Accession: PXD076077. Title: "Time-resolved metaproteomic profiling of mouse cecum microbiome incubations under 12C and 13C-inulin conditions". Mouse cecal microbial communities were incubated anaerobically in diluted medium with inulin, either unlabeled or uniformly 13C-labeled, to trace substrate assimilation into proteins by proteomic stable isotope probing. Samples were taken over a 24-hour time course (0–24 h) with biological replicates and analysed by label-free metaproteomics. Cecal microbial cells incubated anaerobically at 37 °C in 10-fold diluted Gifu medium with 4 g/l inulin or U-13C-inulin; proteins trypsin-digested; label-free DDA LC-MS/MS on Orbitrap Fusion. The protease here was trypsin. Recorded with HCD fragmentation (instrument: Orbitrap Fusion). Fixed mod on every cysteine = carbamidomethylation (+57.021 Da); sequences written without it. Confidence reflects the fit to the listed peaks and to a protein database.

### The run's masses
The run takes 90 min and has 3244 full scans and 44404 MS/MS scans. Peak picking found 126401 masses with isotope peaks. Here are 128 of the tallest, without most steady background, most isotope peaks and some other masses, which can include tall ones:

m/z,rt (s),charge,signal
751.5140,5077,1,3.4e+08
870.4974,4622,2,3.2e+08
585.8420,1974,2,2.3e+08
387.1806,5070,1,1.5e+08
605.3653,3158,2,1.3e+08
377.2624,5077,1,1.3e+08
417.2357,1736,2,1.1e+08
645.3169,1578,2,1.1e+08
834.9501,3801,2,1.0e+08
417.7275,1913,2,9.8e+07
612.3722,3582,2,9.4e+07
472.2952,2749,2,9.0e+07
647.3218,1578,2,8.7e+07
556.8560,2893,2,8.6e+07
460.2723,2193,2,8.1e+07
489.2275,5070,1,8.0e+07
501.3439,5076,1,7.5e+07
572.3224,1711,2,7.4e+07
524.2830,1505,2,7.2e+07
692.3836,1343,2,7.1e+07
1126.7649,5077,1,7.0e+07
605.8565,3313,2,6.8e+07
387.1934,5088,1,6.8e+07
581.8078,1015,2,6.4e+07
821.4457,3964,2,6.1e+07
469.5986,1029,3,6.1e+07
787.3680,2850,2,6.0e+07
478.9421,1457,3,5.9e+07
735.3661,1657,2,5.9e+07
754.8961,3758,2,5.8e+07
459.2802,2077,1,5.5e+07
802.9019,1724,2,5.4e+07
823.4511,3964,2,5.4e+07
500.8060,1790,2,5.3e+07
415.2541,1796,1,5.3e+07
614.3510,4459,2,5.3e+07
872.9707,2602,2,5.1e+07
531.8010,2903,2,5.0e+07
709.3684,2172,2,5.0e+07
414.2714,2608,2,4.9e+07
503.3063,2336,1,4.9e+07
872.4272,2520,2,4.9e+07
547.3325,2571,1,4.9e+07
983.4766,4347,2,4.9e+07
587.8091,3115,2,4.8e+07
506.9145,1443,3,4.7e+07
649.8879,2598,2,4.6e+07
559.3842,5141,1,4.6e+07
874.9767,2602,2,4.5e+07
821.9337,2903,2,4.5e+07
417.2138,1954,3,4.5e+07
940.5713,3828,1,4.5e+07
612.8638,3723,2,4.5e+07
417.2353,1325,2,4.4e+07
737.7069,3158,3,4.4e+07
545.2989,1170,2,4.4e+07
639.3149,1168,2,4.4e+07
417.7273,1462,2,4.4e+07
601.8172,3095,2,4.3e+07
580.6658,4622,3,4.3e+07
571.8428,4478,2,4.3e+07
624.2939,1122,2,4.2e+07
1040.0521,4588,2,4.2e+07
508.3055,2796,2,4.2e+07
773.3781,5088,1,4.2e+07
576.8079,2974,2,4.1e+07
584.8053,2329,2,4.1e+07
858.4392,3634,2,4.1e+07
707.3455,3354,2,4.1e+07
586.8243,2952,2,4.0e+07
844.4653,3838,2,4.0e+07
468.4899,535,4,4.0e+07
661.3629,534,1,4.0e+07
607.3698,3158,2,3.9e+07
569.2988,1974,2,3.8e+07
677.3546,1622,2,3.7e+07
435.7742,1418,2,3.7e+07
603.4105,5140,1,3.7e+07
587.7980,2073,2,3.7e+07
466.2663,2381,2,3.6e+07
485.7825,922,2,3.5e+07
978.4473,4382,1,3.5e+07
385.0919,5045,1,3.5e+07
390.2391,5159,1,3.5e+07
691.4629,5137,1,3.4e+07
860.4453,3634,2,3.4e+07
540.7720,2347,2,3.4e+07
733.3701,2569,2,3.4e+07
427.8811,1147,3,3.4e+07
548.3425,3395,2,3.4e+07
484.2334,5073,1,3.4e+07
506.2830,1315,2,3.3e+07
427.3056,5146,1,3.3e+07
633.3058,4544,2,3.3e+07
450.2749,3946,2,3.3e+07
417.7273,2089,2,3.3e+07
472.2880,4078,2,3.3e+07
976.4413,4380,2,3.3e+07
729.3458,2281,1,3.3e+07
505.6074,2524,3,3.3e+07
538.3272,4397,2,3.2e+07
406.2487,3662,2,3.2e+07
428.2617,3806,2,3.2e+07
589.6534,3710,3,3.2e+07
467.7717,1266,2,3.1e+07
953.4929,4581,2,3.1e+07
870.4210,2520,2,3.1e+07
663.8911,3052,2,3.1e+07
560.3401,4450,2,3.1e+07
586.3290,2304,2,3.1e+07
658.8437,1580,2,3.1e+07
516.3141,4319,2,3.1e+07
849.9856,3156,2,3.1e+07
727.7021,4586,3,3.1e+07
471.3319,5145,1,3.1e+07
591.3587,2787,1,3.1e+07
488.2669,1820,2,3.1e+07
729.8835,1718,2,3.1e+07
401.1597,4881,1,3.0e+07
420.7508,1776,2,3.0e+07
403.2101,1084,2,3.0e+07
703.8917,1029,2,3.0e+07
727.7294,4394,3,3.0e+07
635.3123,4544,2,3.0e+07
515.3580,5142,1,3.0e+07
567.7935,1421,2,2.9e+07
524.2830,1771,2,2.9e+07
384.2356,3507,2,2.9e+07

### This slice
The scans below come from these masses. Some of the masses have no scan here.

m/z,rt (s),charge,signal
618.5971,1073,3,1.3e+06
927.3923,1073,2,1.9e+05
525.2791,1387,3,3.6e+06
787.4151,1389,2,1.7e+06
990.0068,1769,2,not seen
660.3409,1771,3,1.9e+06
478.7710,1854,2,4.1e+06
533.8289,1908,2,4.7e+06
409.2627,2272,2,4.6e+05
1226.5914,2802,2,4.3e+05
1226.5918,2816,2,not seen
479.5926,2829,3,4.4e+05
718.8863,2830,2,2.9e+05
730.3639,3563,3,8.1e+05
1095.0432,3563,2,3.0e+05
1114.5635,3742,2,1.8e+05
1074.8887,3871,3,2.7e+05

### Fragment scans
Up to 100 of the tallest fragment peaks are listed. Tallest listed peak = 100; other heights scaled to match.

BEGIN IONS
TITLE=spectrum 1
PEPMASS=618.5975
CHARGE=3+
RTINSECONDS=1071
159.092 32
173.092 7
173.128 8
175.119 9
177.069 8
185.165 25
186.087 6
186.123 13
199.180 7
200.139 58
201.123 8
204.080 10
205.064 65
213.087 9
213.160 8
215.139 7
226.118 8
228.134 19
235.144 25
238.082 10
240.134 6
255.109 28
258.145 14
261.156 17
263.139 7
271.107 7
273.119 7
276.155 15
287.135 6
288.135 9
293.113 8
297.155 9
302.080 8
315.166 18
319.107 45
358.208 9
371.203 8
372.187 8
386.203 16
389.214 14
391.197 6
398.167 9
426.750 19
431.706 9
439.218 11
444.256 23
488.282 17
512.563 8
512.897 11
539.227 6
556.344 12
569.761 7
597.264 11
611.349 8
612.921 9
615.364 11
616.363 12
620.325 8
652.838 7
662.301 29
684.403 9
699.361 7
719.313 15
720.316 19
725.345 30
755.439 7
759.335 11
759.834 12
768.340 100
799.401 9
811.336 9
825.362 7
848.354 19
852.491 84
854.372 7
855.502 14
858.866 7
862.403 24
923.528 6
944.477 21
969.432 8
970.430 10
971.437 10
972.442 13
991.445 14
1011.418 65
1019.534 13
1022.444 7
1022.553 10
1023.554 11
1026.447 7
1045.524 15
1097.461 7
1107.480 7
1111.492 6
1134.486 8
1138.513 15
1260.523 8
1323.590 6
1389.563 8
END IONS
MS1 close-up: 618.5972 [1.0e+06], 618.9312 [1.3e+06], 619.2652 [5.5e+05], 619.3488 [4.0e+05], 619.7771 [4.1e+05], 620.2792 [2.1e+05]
Interpreted peaks:
177.069	a2
205.064	b2
255.109	b3-CH4SO
258.145	y2-H2O
276.155	y2
287.135	int(GASA)
302.080	b3-NH3
319.107	b3
398.167	int(PDGQ)
431.706	y8++
439.218	y3
512.563	y14+++
512.897	y14+++ M+1
569.761	y10++
597.264	parent-CH4SO+++
612.921	parent-NH3+++
662.301	y12++
725.345	y7
759.335	y14-H2O++
759.834	y14-NH3++
768.340	y14++
825.362	y15++
862.403	y8
991.445	y9
1138.513	y10
1323.590	y12
Match: M(ox)GNPDGQFEHGASAYEK
How sure: 99%

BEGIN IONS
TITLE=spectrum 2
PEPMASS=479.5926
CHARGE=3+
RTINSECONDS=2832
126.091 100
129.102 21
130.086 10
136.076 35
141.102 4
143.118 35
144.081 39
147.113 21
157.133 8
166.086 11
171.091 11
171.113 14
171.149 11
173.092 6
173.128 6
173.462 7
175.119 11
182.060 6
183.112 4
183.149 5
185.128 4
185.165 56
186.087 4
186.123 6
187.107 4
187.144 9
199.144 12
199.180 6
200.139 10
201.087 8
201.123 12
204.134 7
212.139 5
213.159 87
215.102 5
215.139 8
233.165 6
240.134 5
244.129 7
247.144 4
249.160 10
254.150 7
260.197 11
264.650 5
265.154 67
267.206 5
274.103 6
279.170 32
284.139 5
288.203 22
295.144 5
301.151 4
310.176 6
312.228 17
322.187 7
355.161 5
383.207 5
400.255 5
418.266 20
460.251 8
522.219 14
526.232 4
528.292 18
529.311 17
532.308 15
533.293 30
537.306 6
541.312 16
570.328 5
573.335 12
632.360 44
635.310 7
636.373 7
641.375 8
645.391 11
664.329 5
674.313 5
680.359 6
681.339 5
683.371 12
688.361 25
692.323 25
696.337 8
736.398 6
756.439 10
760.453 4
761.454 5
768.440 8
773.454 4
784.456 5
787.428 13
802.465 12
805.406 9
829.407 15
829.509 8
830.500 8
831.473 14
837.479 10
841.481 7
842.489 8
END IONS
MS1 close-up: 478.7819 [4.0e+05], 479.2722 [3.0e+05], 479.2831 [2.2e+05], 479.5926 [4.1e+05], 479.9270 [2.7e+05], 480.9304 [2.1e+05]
Interpreted peaks:
129.102	y1-H2O
130.086	y1-NH3
136.076	imm. Y
147.113	y1
201.123	y4-NH3++
244.129	b2
260.197	y2
274.103	int(DGT)
400.255	y4-H2O
418.266	y4
522.219	b4
533.293	y5
632.360	y6
664.329	a6
674.313	b6-H2O
692.323	b6
784.456	y8-H2O
802.465	y8
805.406	b7
Match: KDDYLGIVDGTIK
How sure: 99%

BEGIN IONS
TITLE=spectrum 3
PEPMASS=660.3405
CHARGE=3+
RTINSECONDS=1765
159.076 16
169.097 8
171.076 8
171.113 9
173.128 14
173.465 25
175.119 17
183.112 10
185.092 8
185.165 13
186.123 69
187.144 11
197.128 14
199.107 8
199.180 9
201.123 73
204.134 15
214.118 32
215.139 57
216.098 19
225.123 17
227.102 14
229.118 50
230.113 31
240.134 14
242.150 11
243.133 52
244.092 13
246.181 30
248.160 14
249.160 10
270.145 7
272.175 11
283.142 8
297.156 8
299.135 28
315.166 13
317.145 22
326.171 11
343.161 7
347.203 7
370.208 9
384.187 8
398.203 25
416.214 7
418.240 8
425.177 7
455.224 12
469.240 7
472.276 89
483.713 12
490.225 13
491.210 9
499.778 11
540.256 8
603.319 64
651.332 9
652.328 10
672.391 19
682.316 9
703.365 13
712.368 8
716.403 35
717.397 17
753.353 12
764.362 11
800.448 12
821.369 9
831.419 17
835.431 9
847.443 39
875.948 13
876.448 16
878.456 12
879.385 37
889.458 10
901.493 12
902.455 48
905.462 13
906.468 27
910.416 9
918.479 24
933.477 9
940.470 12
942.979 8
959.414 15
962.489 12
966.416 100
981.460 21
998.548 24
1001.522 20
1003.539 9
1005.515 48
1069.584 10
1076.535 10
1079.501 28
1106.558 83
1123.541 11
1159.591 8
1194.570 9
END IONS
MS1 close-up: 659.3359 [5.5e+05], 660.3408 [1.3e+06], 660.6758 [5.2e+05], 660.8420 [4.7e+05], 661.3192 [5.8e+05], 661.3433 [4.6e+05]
Interpreted peaks:
201.123	a2
229.118	b2
246.181	y2
270.145	int(APT)
299.135	int(TQS-H2O)
315.166	a3
317.145	int(TQS)
326.171	int(PEV)
343.161	b3
398.203	int(APTQ)
416.214	int(NTIS)
425.177	int(SHEA)
472.276	y4
499.778	y9++
672.391	y6
764.362	b7-NH3
800.448	y7
875.948	y16++
876.448	y16++ M+1
901.493	y8
910.416	b8
940.470	y17++
981.460	b9
998.548	y9
1069.584	y10
Match: VENTISHEAPTQSIPEVK
How sure: 99%

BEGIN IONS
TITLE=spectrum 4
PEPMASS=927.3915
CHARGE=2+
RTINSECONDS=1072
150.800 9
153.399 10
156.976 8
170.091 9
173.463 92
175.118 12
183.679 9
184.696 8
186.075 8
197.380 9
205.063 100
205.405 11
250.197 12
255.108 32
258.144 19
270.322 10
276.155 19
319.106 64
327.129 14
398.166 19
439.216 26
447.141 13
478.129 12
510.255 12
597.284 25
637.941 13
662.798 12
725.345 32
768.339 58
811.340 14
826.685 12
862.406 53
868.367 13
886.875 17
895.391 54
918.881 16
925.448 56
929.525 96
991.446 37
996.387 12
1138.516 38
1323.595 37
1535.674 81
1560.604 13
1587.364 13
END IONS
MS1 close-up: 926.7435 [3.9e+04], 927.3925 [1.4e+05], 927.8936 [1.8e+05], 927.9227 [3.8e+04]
Same neutral mass as scan 1, in a different charge state and at about the same time. Shared peaks include that scan's y2, y3, y7, y8, y9, y10, y12 and y14++.
Interpreted peaks:
205.063	b2
255.108	b3-CH4SO
258.144	y2-H2O
276.155	y2
319.106	b3
327.129	int(NPD)
398.166	int(PDGQ)
439.216	y3
510.255	y4
597.284	y5
725.345	y7
768.339	y14++
862.406	y8
895.391	parent-CH4SO++
918.881	parent-NH3++
991.446	y9
1138.516	y10
1323.595	y12
1535.674	y14
1560.604	b15-H2O
Match: M(ox)GNPDGQFEHGASAYEK
How sure: 99%

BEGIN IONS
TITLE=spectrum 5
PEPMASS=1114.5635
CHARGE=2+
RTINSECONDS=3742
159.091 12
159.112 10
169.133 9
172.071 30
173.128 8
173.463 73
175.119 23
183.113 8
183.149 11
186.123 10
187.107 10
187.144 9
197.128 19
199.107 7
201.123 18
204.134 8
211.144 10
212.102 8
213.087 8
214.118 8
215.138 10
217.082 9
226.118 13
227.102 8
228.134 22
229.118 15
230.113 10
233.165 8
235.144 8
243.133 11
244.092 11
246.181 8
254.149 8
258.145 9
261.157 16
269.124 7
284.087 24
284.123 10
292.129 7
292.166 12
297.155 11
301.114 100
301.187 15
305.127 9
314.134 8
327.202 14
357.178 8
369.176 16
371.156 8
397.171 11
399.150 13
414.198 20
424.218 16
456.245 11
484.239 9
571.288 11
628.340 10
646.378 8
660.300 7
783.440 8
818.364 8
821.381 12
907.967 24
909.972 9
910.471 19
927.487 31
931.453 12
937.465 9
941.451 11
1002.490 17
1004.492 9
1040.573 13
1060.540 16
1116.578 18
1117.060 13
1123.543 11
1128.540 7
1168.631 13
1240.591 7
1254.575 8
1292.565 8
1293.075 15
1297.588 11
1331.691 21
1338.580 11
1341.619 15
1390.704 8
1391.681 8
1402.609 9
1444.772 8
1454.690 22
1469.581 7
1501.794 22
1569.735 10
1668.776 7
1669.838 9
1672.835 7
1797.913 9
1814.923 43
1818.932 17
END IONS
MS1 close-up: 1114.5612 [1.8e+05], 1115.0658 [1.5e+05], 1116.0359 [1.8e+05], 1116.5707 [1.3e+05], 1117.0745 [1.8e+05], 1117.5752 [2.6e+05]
Interpreted peaks:
172.071	b2
246.181	y2
258.145	int(LGS)
284.087	b3-NH3
301.114	b3
314.134	int(PTD)
357.178	int(NEL)
371.156	int(PTDG)
397.171	b4-NH3
414.198	b4
484.239	int(PTDGL)
646.378	y6
783.440	y7
907.967	y17++
927.487	y9
1040.573	y10
1168.631	y11
1331.691	y12
1341.619	b13-NH3
1444.772	y13
1501.794	y14
1797.913	y17-NH3
1814.923	y17
Match: GNELPTDGLYQLGSHASEIVK
How sure: 99%

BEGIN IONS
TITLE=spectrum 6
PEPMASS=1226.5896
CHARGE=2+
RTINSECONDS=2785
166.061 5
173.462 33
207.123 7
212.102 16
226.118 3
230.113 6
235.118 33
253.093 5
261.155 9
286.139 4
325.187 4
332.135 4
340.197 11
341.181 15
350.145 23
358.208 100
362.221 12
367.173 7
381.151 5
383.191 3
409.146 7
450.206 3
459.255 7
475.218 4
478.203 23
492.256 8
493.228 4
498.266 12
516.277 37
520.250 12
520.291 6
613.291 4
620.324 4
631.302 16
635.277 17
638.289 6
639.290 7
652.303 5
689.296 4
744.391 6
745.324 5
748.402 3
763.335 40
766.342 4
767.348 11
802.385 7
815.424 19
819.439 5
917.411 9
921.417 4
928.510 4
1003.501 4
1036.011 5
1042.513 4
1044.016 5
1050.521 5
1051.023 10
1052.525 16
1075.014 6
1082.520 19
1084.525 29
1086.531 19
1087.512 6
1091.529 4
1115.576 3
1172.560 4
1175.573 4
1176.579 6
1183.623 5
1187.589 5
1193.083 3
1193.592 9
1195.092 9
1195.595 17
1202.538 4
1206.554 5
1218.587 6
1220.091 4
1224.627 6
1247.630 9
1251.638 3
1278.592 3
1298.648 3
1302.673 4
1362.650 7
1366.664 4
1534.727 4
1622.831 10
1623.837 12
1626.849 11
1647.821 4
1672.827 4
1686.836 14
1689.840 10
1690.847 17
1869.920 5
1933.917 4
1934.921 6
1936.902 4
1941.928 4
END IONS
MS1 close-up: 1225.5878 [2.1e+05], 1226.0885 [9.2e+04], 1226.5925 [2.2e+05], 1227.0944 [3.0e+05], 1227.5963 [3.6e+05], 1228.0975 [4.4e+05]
Interpreted peaks:
261.155	y2
286.139	b3
325.187	int(PNI)
340.197	y3-H2O
341.181	y3-NH3
350.145	int(DPH)
358.208	y3
381.151	int(HDQ)
383.191	b4
459.255	y4
478.203	int(PHDQ)
492.256	a5
498.266	y5-H2O
516.277	y5
520.250	b5
613.291	y6-H2O
631.302	y6
635.277	b6
689.296	int(PHDQPN)
744.391	y7
745.324	b7-H2O
763.335	b7
815.424	y8
928.510	y9
1050.521	y20-CH4SO++
1051.023	y20-CH4SO++ M+1
1082.520	y20++
1087.512	b10
1176.579	y11
1183.623	y12-CH4SO
1193.083	parent-CH4SO++
1193.592	parent-CH4SO++ M+1
1202.538	b11
1247.630	y12
1298.648	y13-CH4SO
1362.650	y13
1622.831	y16-CH4SO
1623.837	y16-CH4SO M+1
1686.836	y16
Match: GLDPHDQPNIDATM(ox)IALDGTPNK picked at isotope +3
How sure: 99%

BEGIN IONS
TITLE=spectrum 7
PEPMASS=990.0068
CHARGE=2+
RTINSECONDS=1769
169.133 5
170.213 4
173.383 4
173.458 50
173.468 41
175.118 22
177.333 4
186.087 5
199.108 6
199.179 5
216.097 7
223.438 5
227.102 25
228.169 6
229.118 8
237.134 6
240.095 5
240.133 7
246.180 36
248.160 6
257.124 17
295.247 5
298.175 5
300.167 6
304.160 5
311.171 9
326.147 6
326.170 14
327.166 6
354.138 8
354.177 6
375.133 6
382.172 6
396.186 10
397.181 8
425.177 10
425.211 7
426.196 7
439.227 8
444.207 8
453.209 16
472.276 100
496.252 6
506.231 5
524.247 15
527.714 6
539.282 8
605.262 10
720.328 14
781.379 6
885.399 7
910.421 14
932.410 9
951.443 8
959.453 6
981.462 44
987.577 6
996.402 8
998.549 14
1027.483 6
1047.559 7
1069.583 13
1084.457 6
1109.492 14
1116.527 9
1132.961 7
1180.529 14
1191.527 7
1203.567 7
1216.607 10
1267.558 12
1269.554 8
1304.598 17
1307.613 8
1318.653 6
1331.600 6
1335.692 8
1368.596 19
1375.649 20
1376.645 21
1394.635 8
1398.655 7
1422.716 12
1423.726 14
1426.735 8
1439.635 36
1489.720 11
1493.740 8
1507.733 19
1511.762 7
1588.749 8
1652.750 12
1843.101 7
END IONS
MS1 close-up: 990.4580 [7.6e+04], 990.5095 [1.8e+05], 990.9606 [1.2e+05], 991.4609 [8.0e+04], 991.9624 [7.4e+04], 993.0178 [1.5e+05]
The same neutral mass as scan 3, at another charge and at about the same time. Recurring here: scan 3's b2, b8, b9, y2, y4, y9 and y10.
Interpreted peaks:
228.169	y2-H2O
229.118	b2
246.180	y2
298.175	int(SIP)
326.170	int(PEV)
327.166	int(PTQ)
354.138	int(SHE)
425.177	int(SHEA)
426.196	b4-H2O
439.227	int(TISH)
444.207	b4
472.276	y4
539.282	b5-H2O
781.379	b7
910.421	b8
981.462	b9
998.549	y9
1069.583	y10
1307.613	b12
1318.653	y12-NH3
1335.692	y12
1376.645	b13-H2O
1394.635	b13
1422.716	y13
1423.726	y13 M+1
1489.720	b14-H2O
1507.733	b14
Match: VENTISHEAPTQSIPEVK
How sure: 99%
Likely interfering peptide: AANAGGVATSALEM(ox)SQNSER (2+, m/z 990.46): y1 175.118, b3 257.124, y2 304.160, y6 720.328, y8 996.402, y9 1109.492, y10 1180.529, y11 1267.558, y12 1368.596, y13 1439.635, y16 1652.750

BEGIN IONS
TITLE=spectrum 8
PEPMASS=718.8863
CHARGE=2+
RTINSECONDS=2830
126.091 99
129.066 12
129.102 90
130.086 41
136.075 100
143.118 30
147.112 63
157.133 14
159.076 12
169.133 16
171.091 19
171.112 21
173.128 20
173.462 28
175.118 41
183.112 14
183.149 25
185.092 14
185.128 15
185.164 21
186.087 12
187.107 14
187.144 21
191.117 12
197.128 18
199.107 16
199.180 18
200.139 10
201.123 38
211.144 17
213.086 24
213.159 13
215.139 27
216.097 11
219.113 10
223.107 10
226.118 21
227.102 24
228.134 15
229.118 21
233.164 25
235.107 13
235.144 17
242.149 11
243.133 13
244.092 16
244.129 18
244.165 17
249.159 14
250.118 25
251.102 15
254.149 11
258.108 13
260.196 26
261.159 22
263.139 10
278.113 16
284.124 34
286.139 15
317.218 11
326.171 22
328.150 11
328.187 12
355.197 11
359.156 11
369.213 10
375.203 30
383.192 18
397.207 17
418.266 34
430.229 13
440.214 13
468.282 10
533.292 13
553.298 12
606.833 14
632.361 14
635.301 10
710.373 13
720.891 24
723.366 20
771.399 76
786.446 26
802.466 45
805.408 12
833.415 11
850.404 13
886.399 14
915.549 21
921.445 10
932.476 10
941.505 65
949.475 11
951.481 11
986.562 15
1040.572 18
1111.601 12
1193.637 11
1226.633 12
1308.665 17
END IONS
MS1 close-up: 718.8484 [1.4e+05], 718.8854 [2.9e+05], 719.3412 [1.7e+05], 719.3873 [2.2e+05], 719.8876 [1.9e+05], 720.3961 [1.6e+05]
Same neutral mass as scan 2, at another charge and at about the same time. The peaks in common include that scan's b2, b7, y1, y2, y4, y5, y6 and y8.
Interpreted peaks:
129.102	y1-H2O
130.086	y1-NH3
136.075	imm. Y
147.112	y1
226.118	b2-H2O
227.102	b2-NH3
244.129	b2
260.196	y2
328.187	int(IVD)
359.156	b3
418.266	y4
533.292	y5
632.361	y6
635.301	b5
710.373	parent-NH3++
802.466	y8
805.408	b7
915.549	y9
1193.637	y11
1308.665	y12
Match: KDDYLGIVDGTIK
How sure: 99%

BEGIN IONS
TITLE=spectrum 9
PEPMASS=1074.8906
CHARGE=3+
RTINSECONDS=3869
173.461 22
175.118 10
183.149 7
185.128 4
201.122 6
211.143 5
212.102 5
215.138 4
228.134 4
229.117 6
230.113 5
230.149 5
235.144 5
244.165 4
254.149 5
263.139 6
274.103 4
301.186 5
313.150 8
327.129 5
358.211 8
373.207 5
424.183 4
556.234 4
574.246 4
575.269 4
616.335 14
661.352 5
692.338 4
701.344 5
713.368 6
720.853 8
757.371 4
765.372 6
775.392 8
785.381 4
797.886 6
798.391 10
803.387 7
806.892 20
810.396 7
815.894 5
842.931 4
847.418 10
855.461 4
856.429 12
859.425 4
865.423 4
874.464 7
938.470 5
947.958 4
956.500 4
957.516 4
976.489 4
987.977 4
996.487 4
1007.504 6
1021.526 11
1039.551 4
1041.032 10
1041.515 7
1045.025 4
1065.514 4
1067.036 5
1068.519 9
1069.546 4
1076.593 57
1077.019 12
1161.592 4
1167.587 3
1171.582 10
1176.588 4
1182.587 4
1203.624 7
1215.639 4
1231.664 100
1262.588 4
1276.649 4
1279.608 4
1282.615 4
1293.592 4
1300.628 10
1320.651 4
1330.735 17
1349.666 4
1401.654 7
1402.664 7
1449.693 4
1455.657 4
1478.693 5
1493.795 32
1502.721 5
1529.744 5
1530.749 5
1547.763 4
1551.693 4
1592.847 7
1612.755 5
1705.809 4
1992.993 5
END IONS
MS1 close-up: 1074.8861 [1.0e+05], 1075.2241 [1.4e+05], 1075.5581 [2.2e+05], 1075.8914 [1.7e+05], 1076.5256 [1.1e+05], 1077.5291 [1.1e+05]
Interpreted peaks:
183.149	int(PL-CO)
201.122	int(TV)
211.143	int(PL)
212.102	int(ATG-H2O)
215.138	int(TI)
229.117	int(VE)
230.113	int(ATG)
230.149	int(TK)
235.144	int(VY-CO)
263.139	int(VY)
274.103	b3
301.186	int(ATK)
327.129	b4-H2O
358.211	int(PLF)
556.234	b7-H2O
574.246	b7
616.335	y11++
661.352	y6
692.338	b15-H2O++
701.344	b15++
720.853	b16-H2O++
765.372	b17++
775.392	y7
785.381	b9-H2O
803.387	b9
806.892	b18-H2O++
815.894	b18++
856.429	b19-H2O++
865.423	b19++
874.464	y8
987.977	b21-NH3++
996.487	b21++
1021.526	y9
1045.025	b22++
1171.582	b13
1215.639	b25-H2O++
1231.664	y11
1282.615	b14-H2O
1300.628	b14
1330.735	y12
1493.795	y13
1529.744	b17
1530.749	b17 M+1
1592.847	y14
Match: GDTATGATKPATVETGATVYVPLFVNQGDTIK
How sure: 99%

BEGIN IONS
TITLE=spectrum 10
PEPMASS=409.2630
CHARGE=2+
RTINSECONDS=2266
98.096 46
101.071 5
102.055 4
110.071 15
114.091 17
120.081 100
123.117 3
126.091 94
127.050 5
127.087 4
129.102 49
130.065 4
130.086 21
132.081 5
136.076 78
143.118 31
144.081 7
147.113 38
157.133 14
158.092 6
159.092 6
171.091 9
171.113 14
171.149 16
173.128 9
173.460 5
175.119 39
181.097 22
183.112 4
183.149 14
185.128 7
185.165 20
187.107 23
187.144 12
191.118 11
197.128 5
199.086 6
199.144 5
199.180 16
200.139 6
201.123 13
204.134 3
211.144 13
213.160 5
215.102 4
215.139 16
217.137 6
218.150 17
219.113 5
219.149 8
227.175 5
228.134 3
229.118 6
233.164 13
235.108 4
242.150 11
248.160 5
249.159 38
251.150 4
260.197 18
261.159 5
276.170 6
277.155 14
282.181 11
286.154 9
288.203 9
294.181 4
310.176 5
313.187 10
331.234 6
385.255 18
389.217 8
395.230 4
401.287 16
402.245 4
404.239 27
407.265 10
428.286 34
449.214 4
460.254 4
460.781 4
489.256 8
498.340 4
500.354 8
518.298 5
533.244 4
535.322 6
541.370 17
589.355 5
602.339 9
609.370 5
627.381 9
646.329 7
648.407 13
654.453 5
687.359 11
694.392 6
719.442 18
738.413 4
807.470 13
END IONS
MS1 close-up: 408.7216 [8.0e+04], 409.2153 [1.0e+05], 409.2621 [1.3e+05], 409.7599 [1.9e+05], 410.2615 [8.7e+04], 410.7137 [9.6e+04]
Interpreted peaks:
129.102	y1-H2O
130.086	y1-NH3
136.076	imm. Y
147.113	y1
200.139	y2-H2O
201.123	y2-NH3
218.150	y2
249.159	a2
277.155	b2
282.181	int(PLA)
331.234	y3
428.286	y4
541.370	y5
654.453	y6
Match: YLIPLAK
How sure: 95%

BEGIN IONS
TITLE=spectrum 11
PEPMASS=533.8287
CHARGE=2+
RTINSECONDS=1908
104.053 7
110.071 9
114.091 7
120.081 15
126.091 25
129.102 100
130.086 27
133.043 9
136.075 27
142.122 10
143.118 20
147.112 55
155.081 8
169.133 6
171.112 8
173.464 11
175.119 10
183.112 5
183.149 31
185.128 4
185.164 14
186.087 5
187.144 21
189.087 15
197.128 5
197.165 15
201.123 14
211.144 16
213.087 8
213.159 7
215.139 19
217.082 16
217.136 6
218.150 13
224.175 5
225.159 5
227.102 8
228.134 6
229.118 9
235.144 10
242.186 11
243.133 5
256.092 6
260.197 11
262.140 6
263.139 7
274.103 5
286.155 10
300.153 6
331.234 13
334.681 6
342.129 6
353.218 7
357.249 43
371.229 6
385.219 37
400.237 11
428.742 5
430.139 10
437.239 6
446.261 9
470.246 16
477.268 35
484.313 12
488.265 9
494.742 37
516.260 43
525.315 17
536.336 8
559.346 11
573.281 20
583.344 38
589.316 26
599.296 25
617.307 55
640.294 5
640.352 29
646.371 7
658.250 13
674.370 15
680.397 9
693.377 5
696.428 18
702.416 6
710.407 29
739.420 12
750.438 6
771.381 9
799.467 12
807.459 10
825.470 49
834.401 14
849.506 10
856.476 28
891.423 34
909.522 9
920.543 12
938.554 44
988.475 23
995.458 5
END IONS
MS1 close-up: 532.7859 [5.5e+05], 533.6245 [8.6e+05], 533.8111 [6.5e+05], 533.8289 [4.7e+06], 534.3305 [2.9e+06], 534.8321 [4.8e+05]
Interpreted peaks:
129.102	y1-H2O
130.086	y1-NH3
147.112	y1
224.175	b2-H2O
225.159	b2-NH3
242.186	b2
260.197	y2
353.218	b3-H2O
357.249	y3
371.229	b3
437.239	int(LPEP)
484.313	b4
525.315	parent-NH3++
583.344	y5
693.377	b6-NH3
696.428	y6
710.407	b6
807.459	b7
825.470	y7
920.543	b8
938.554	y8
Match: KLELPEPIK
How sure: 99%

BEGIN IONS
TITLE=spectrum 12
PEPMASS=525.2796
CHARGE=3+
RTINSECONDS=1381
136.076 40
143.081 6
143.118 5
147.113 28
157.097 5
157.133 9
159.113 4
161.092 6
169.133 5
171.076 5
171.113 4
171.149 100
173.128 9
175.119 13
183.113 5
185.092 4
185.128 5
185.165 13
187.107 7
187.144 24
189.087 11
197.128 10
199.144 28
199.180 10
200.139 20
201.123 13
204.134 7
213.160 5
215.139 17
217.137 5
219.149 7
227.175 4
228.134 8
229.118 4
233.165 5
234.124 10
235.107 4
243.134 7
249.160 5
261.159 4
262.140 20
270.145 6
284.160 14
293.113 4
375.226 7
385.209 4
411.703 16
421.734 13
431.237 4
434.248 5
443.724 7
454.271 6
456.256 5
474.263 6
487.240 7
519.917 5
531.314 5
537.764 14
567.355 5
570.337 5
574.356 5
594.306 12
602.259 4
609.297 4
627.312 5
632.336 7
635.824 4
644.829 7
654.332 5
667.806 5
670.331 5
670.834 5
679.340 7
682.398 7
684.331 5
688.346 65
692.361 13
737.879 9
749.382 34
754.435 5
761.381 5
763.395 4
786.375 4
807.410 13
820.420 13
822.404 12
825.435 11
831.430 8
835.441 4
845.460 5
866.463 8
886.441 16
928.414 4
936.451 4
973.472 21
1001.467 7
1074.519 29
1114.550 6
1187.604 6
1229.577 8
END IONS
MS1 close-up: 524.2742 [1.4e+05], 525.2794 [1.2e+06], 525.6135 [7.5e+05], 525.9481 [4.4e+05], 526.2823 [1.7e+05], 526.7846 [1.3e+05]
Interpreted peaks:
136.076	imm. Y
147.113	y1
159.113	int(VS-CO)
161.092	int(ST-CO)
171.076	int(ST-H2O)
171.149	a2
187.107	int(VS)
187.144	int(TI-CO)
189.087	int(ST)
197.128	int(TI-H2O)
199.144	b2
201.123	int(LD-CO)
215.139	int(TI)
229.118	int(LD)
262.140	y2
375.226	y3
443.724	y8++
487.240	y9++
537.764	y10++
594.306	y11++
635.824	y12-H2O++
644.829	y12++
679.340	y13-H2O++
688.346	y13++
692.361	y6
737.879	y14++
749.382	y7
886.441	y8
973.472	y9
1074.519	y10
1187.604	y11
Match: VVSTITSHGPGYLDK
How sure: 99%

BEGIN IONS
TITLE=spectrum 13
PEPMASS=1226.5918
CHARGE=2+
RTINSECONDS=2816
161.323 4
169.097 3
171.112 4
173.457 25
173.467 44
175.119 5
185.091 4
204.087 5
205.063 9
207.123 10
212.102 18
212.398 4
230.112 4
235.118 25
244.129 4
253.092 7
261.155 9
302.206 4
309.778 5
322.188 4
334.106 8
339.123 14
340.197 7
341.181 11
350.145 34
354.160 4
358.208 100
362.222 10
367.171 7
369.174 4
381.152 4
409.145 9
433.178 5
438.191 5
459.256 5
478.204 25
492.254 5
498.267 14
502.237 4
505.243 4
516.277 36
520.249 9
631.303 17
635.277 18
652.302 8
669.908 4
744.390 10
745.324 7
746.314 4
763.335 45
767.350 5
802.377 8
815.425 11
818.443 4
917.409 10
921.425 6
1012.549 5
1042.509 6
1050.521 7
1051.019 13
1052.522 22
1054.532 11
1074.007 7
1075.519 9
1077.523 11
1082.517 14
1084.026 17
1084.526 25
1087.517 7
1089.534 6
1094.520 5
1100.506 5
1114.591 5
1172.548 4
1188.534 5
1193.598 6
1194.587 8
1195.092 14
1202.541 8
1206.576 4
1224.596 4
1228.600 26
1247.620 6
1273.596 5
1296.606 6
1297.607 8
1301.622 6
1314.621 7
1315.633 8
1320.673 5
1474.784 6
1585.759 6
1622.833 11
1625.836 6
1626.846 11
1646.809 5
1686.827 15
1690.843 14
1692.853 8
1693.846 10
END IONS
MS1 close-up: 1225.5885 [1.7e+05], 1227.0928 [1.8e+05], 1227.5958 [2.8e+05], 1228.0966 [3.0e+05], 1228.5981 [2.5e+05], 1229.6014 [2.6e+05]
Interpreted peaks:
171.112	b2
244.129	y2-NH3
261.155	y2
340.197	y3-H2O
341.181	y3-NH3
350.145	int(DPH)
358.208	y3
381.152	int(HDQ)
459.256	y4
478.204	int(PHDQ)
492.254	a5
498.267	y5-H2O
502.237	b5-H2O
516.277	y5
520.249	b5
631.303	y6
635.277	b6
744.390	y7
745.324	b7-H2O
746.314	b7-NH3
763.335	b7
815.425	y8
1050.521	y20-CH4SO++
1051.019	y20-CH4SO++ M+1
1074.007	y20-NH3++
1082.517	y20++
1087.517	b10
1202.541	b11
1247.620	y12
1622.833	y16-CH4SO
1686.827	y16
Match: GLDPHDQPNIDATM(ox)IALDGTPNK picked at isotope +3
How sure: 99%

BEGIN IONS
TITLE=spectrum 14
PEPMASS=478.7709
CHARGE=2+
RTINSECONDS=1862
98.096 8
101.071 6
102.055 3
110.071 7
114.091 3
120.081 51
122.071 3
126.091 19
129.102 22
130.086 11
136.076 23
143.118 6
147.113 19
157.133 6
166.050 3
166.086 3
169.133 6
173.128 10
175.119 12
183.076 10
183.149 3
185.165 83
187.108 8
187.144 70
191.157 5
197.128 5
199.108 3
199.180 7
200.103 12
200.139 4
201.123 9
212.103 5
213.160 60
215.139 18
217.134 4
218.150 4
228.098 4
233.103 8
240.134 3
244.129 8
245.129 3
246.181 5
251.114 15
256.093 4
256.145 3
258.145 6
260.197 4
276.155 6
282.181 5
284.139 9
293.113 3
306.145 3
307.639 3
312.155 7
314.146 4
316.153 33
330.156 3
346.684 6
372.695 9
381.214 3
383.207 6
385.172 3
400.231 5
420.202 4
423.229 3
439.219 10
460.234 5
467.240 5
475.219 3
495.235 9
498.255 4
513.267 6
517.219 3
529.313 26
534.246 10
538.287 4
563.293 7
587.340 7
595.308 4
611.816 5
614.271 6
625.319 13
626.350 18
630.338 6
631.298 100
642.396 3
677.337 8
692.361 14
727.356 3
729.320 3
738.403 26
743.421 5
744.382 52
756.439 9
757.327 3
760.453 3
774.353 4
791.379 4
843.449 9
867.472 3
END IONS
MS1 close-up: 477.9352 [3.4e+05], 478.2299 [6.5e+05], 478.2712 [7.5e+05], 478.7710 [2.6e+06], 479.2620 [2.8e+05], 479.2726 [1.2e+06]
Interpreted peaks:
175.119	y1
185.165	a2
213.160	b2
307.639	y5-NH3++
316.153	y5++
372.695	y6++
420.202	y3
517.219	y4-NH3
534.246	y4
614.271	y5-NH3
631.298	y5
727.356	y6-NH3
744.382	y6
843.449	y7
Match: IVLPNMNR
How sure: 99%

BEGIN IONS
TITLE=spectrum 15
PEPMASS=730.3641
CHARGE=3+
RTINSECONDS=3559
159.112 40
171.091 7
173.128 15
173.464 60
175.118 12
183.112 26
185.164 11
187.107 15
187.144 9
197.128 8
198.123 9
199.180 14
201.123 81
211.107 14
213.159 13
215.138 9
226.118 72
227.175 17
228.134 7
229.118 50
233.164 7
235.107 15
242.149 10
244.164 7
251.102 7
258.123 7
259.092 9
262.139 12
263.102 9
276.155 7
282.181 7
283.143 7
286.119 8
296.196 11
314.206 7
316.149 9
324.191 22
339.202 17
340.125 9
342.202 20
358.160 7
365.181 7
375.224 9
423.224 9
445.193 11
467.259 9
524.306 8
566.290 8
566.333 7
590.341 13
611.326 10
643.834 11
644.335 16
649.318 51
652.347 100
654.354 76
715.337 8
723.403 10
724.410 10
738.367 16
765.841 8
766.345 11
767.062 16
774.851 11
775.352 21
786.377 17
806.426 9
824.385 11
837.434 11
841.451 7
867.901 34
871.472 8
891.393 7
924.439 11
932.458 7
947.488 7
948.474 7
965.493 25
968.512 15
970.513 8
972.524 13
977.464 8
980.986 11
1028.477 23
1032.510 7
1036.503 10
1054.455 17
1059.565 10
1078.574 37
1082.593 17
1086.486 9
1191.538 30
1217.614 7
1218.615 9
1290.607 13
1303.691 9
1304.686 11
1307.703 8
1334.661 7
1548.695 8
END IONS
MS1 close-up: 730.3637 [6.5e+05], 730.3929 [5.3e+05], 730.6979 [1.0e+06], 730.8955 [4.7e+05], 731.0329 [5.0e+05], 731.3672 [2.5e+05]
Interpreted peaks:
201.123	a2
211.107	b2-H2O
229.118	b2
276.155	y2
314.206	a3
324.191	b3-H2O
342.202	b3
358.160	int(IED)
423.224	y3
445.193	int(SIED)
524.306	b5-H2O
649.318	y5
786.377	y6
824.385	y13++
867.901	y14++
924.439	y15++
980.986	y16++
1028.477	y8
1191.538	y9
1290.607	y10
Match: EVLLSIEDVYNQHPEFEK
How sure: 99%

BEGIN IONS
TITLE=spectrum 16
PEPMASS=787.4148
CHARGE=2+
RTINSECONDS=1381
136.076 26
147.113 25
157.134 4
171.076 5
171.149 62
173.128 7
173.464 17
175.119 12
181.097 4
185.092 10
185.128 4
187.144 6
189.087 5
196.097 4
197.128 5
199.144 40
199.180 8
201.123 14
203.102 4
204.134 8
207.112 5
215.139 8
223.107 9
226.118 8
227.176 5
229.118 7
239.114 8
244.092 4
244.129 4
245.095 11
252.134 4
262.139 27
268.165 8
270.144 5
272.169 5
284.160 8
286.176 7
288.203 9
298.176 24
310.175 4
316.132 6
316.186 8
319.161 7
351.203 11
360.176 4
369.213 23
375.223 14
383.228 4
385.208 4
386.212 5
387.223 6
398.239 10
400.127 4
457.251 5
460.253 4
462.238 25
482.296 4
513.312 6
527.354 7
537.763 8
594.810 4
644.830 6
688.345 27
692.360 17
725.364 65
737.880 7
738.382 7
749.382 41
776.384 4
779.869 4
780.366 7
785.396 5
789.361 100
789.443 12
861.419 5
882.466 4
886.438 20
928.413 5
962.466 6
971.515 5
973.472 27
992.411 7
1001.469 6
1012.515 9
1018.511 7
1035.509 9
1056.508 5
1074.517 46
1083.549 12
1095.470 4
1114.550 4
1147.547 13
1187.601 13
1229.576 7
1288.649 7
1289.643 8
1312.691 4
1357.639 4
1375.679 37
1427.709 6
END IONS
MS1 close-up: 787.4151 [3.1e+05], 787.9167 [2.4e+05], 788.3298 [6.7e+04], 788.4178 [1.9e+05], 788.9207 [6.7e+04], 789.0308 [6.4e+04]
Same neutral mass as scan 12, in a different charge state and at about the same time. The peaks in common include scan 12's y8, y9, y10, y10++, y11, y12++, y13++ and y14++.
Interpreted peaks:
136.076	imm. Y
147.113	y1
171.076	int(ST-H2O)
171.149	a2
187.144	int(TI-CO)
189.087	int(ST)
197.128	int(TI-H2O)
199.144	b2
201.123	int(LD-CO)
215.139	int(TI)
229.118	int(LD)
244.129	y2-H2O
262.139	y2
268.165	b3-H2O
286.176	b3
298.176	int(TIT-H2O)
316.186	int(TIT)
369.213	b4-H2O
375.223	y3
387.223	b4
482.296	b5-H2O
537.763	y10++
644.830	y12++
688.345	y13++
692.360	y6
737.880	y14++
738.382	y14++ M+1
749.382	y7
882.466	b9
886.438	y8
973.472	y9
1056.508	y10-H2O
1074.517	y10
1187.601	y11
1288.649	y12
1289.643	y12 M+1
1312.691	b13
1375.679	y13
1427.709	b14
Match: VVSTITSHGPGYLDK
How sure: 99%

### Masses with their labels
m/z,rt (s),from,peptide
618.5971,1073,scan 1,M(ox)GNPDGQFEHGASAYEK
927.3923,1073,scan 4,M(ox)GNPDGQFEHGASAYEK
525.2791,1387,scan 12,VVSTITSHGPGYLDK
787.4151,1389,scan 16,VVSTITSHGPGYLDK
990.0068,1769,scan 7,VENTISHEAPTQSIPEVK
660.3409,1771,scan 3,VENTISHEAPTQSIPEVK
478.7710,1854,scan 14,IVLPNMNR
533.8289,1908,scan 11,KLELPEPIK
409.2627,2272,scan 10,YLIPLAK
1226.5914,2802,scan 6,GLDPHDQPNIDATM(ox)IALDGTPNK picked at isotope +3
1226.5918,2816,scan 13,GLDPHDQPNIDATM(ox)IALDGTPNK picked at isotope +3
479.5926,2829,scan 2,KDDYLGIVDGTIK
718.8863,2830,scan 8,KDDYLGIVDGTIK
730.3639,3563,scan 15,EVLLSIEDVYNQHPEFEK
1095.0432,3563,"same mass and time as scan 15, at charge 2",EVLLSIEDVYNQHPEFEK
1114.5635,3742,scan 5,GNELPTDGLYQLGSHASEIVK
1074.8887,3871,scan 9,GDTATGATKPATVETGATVYVPLFVNQGDTIK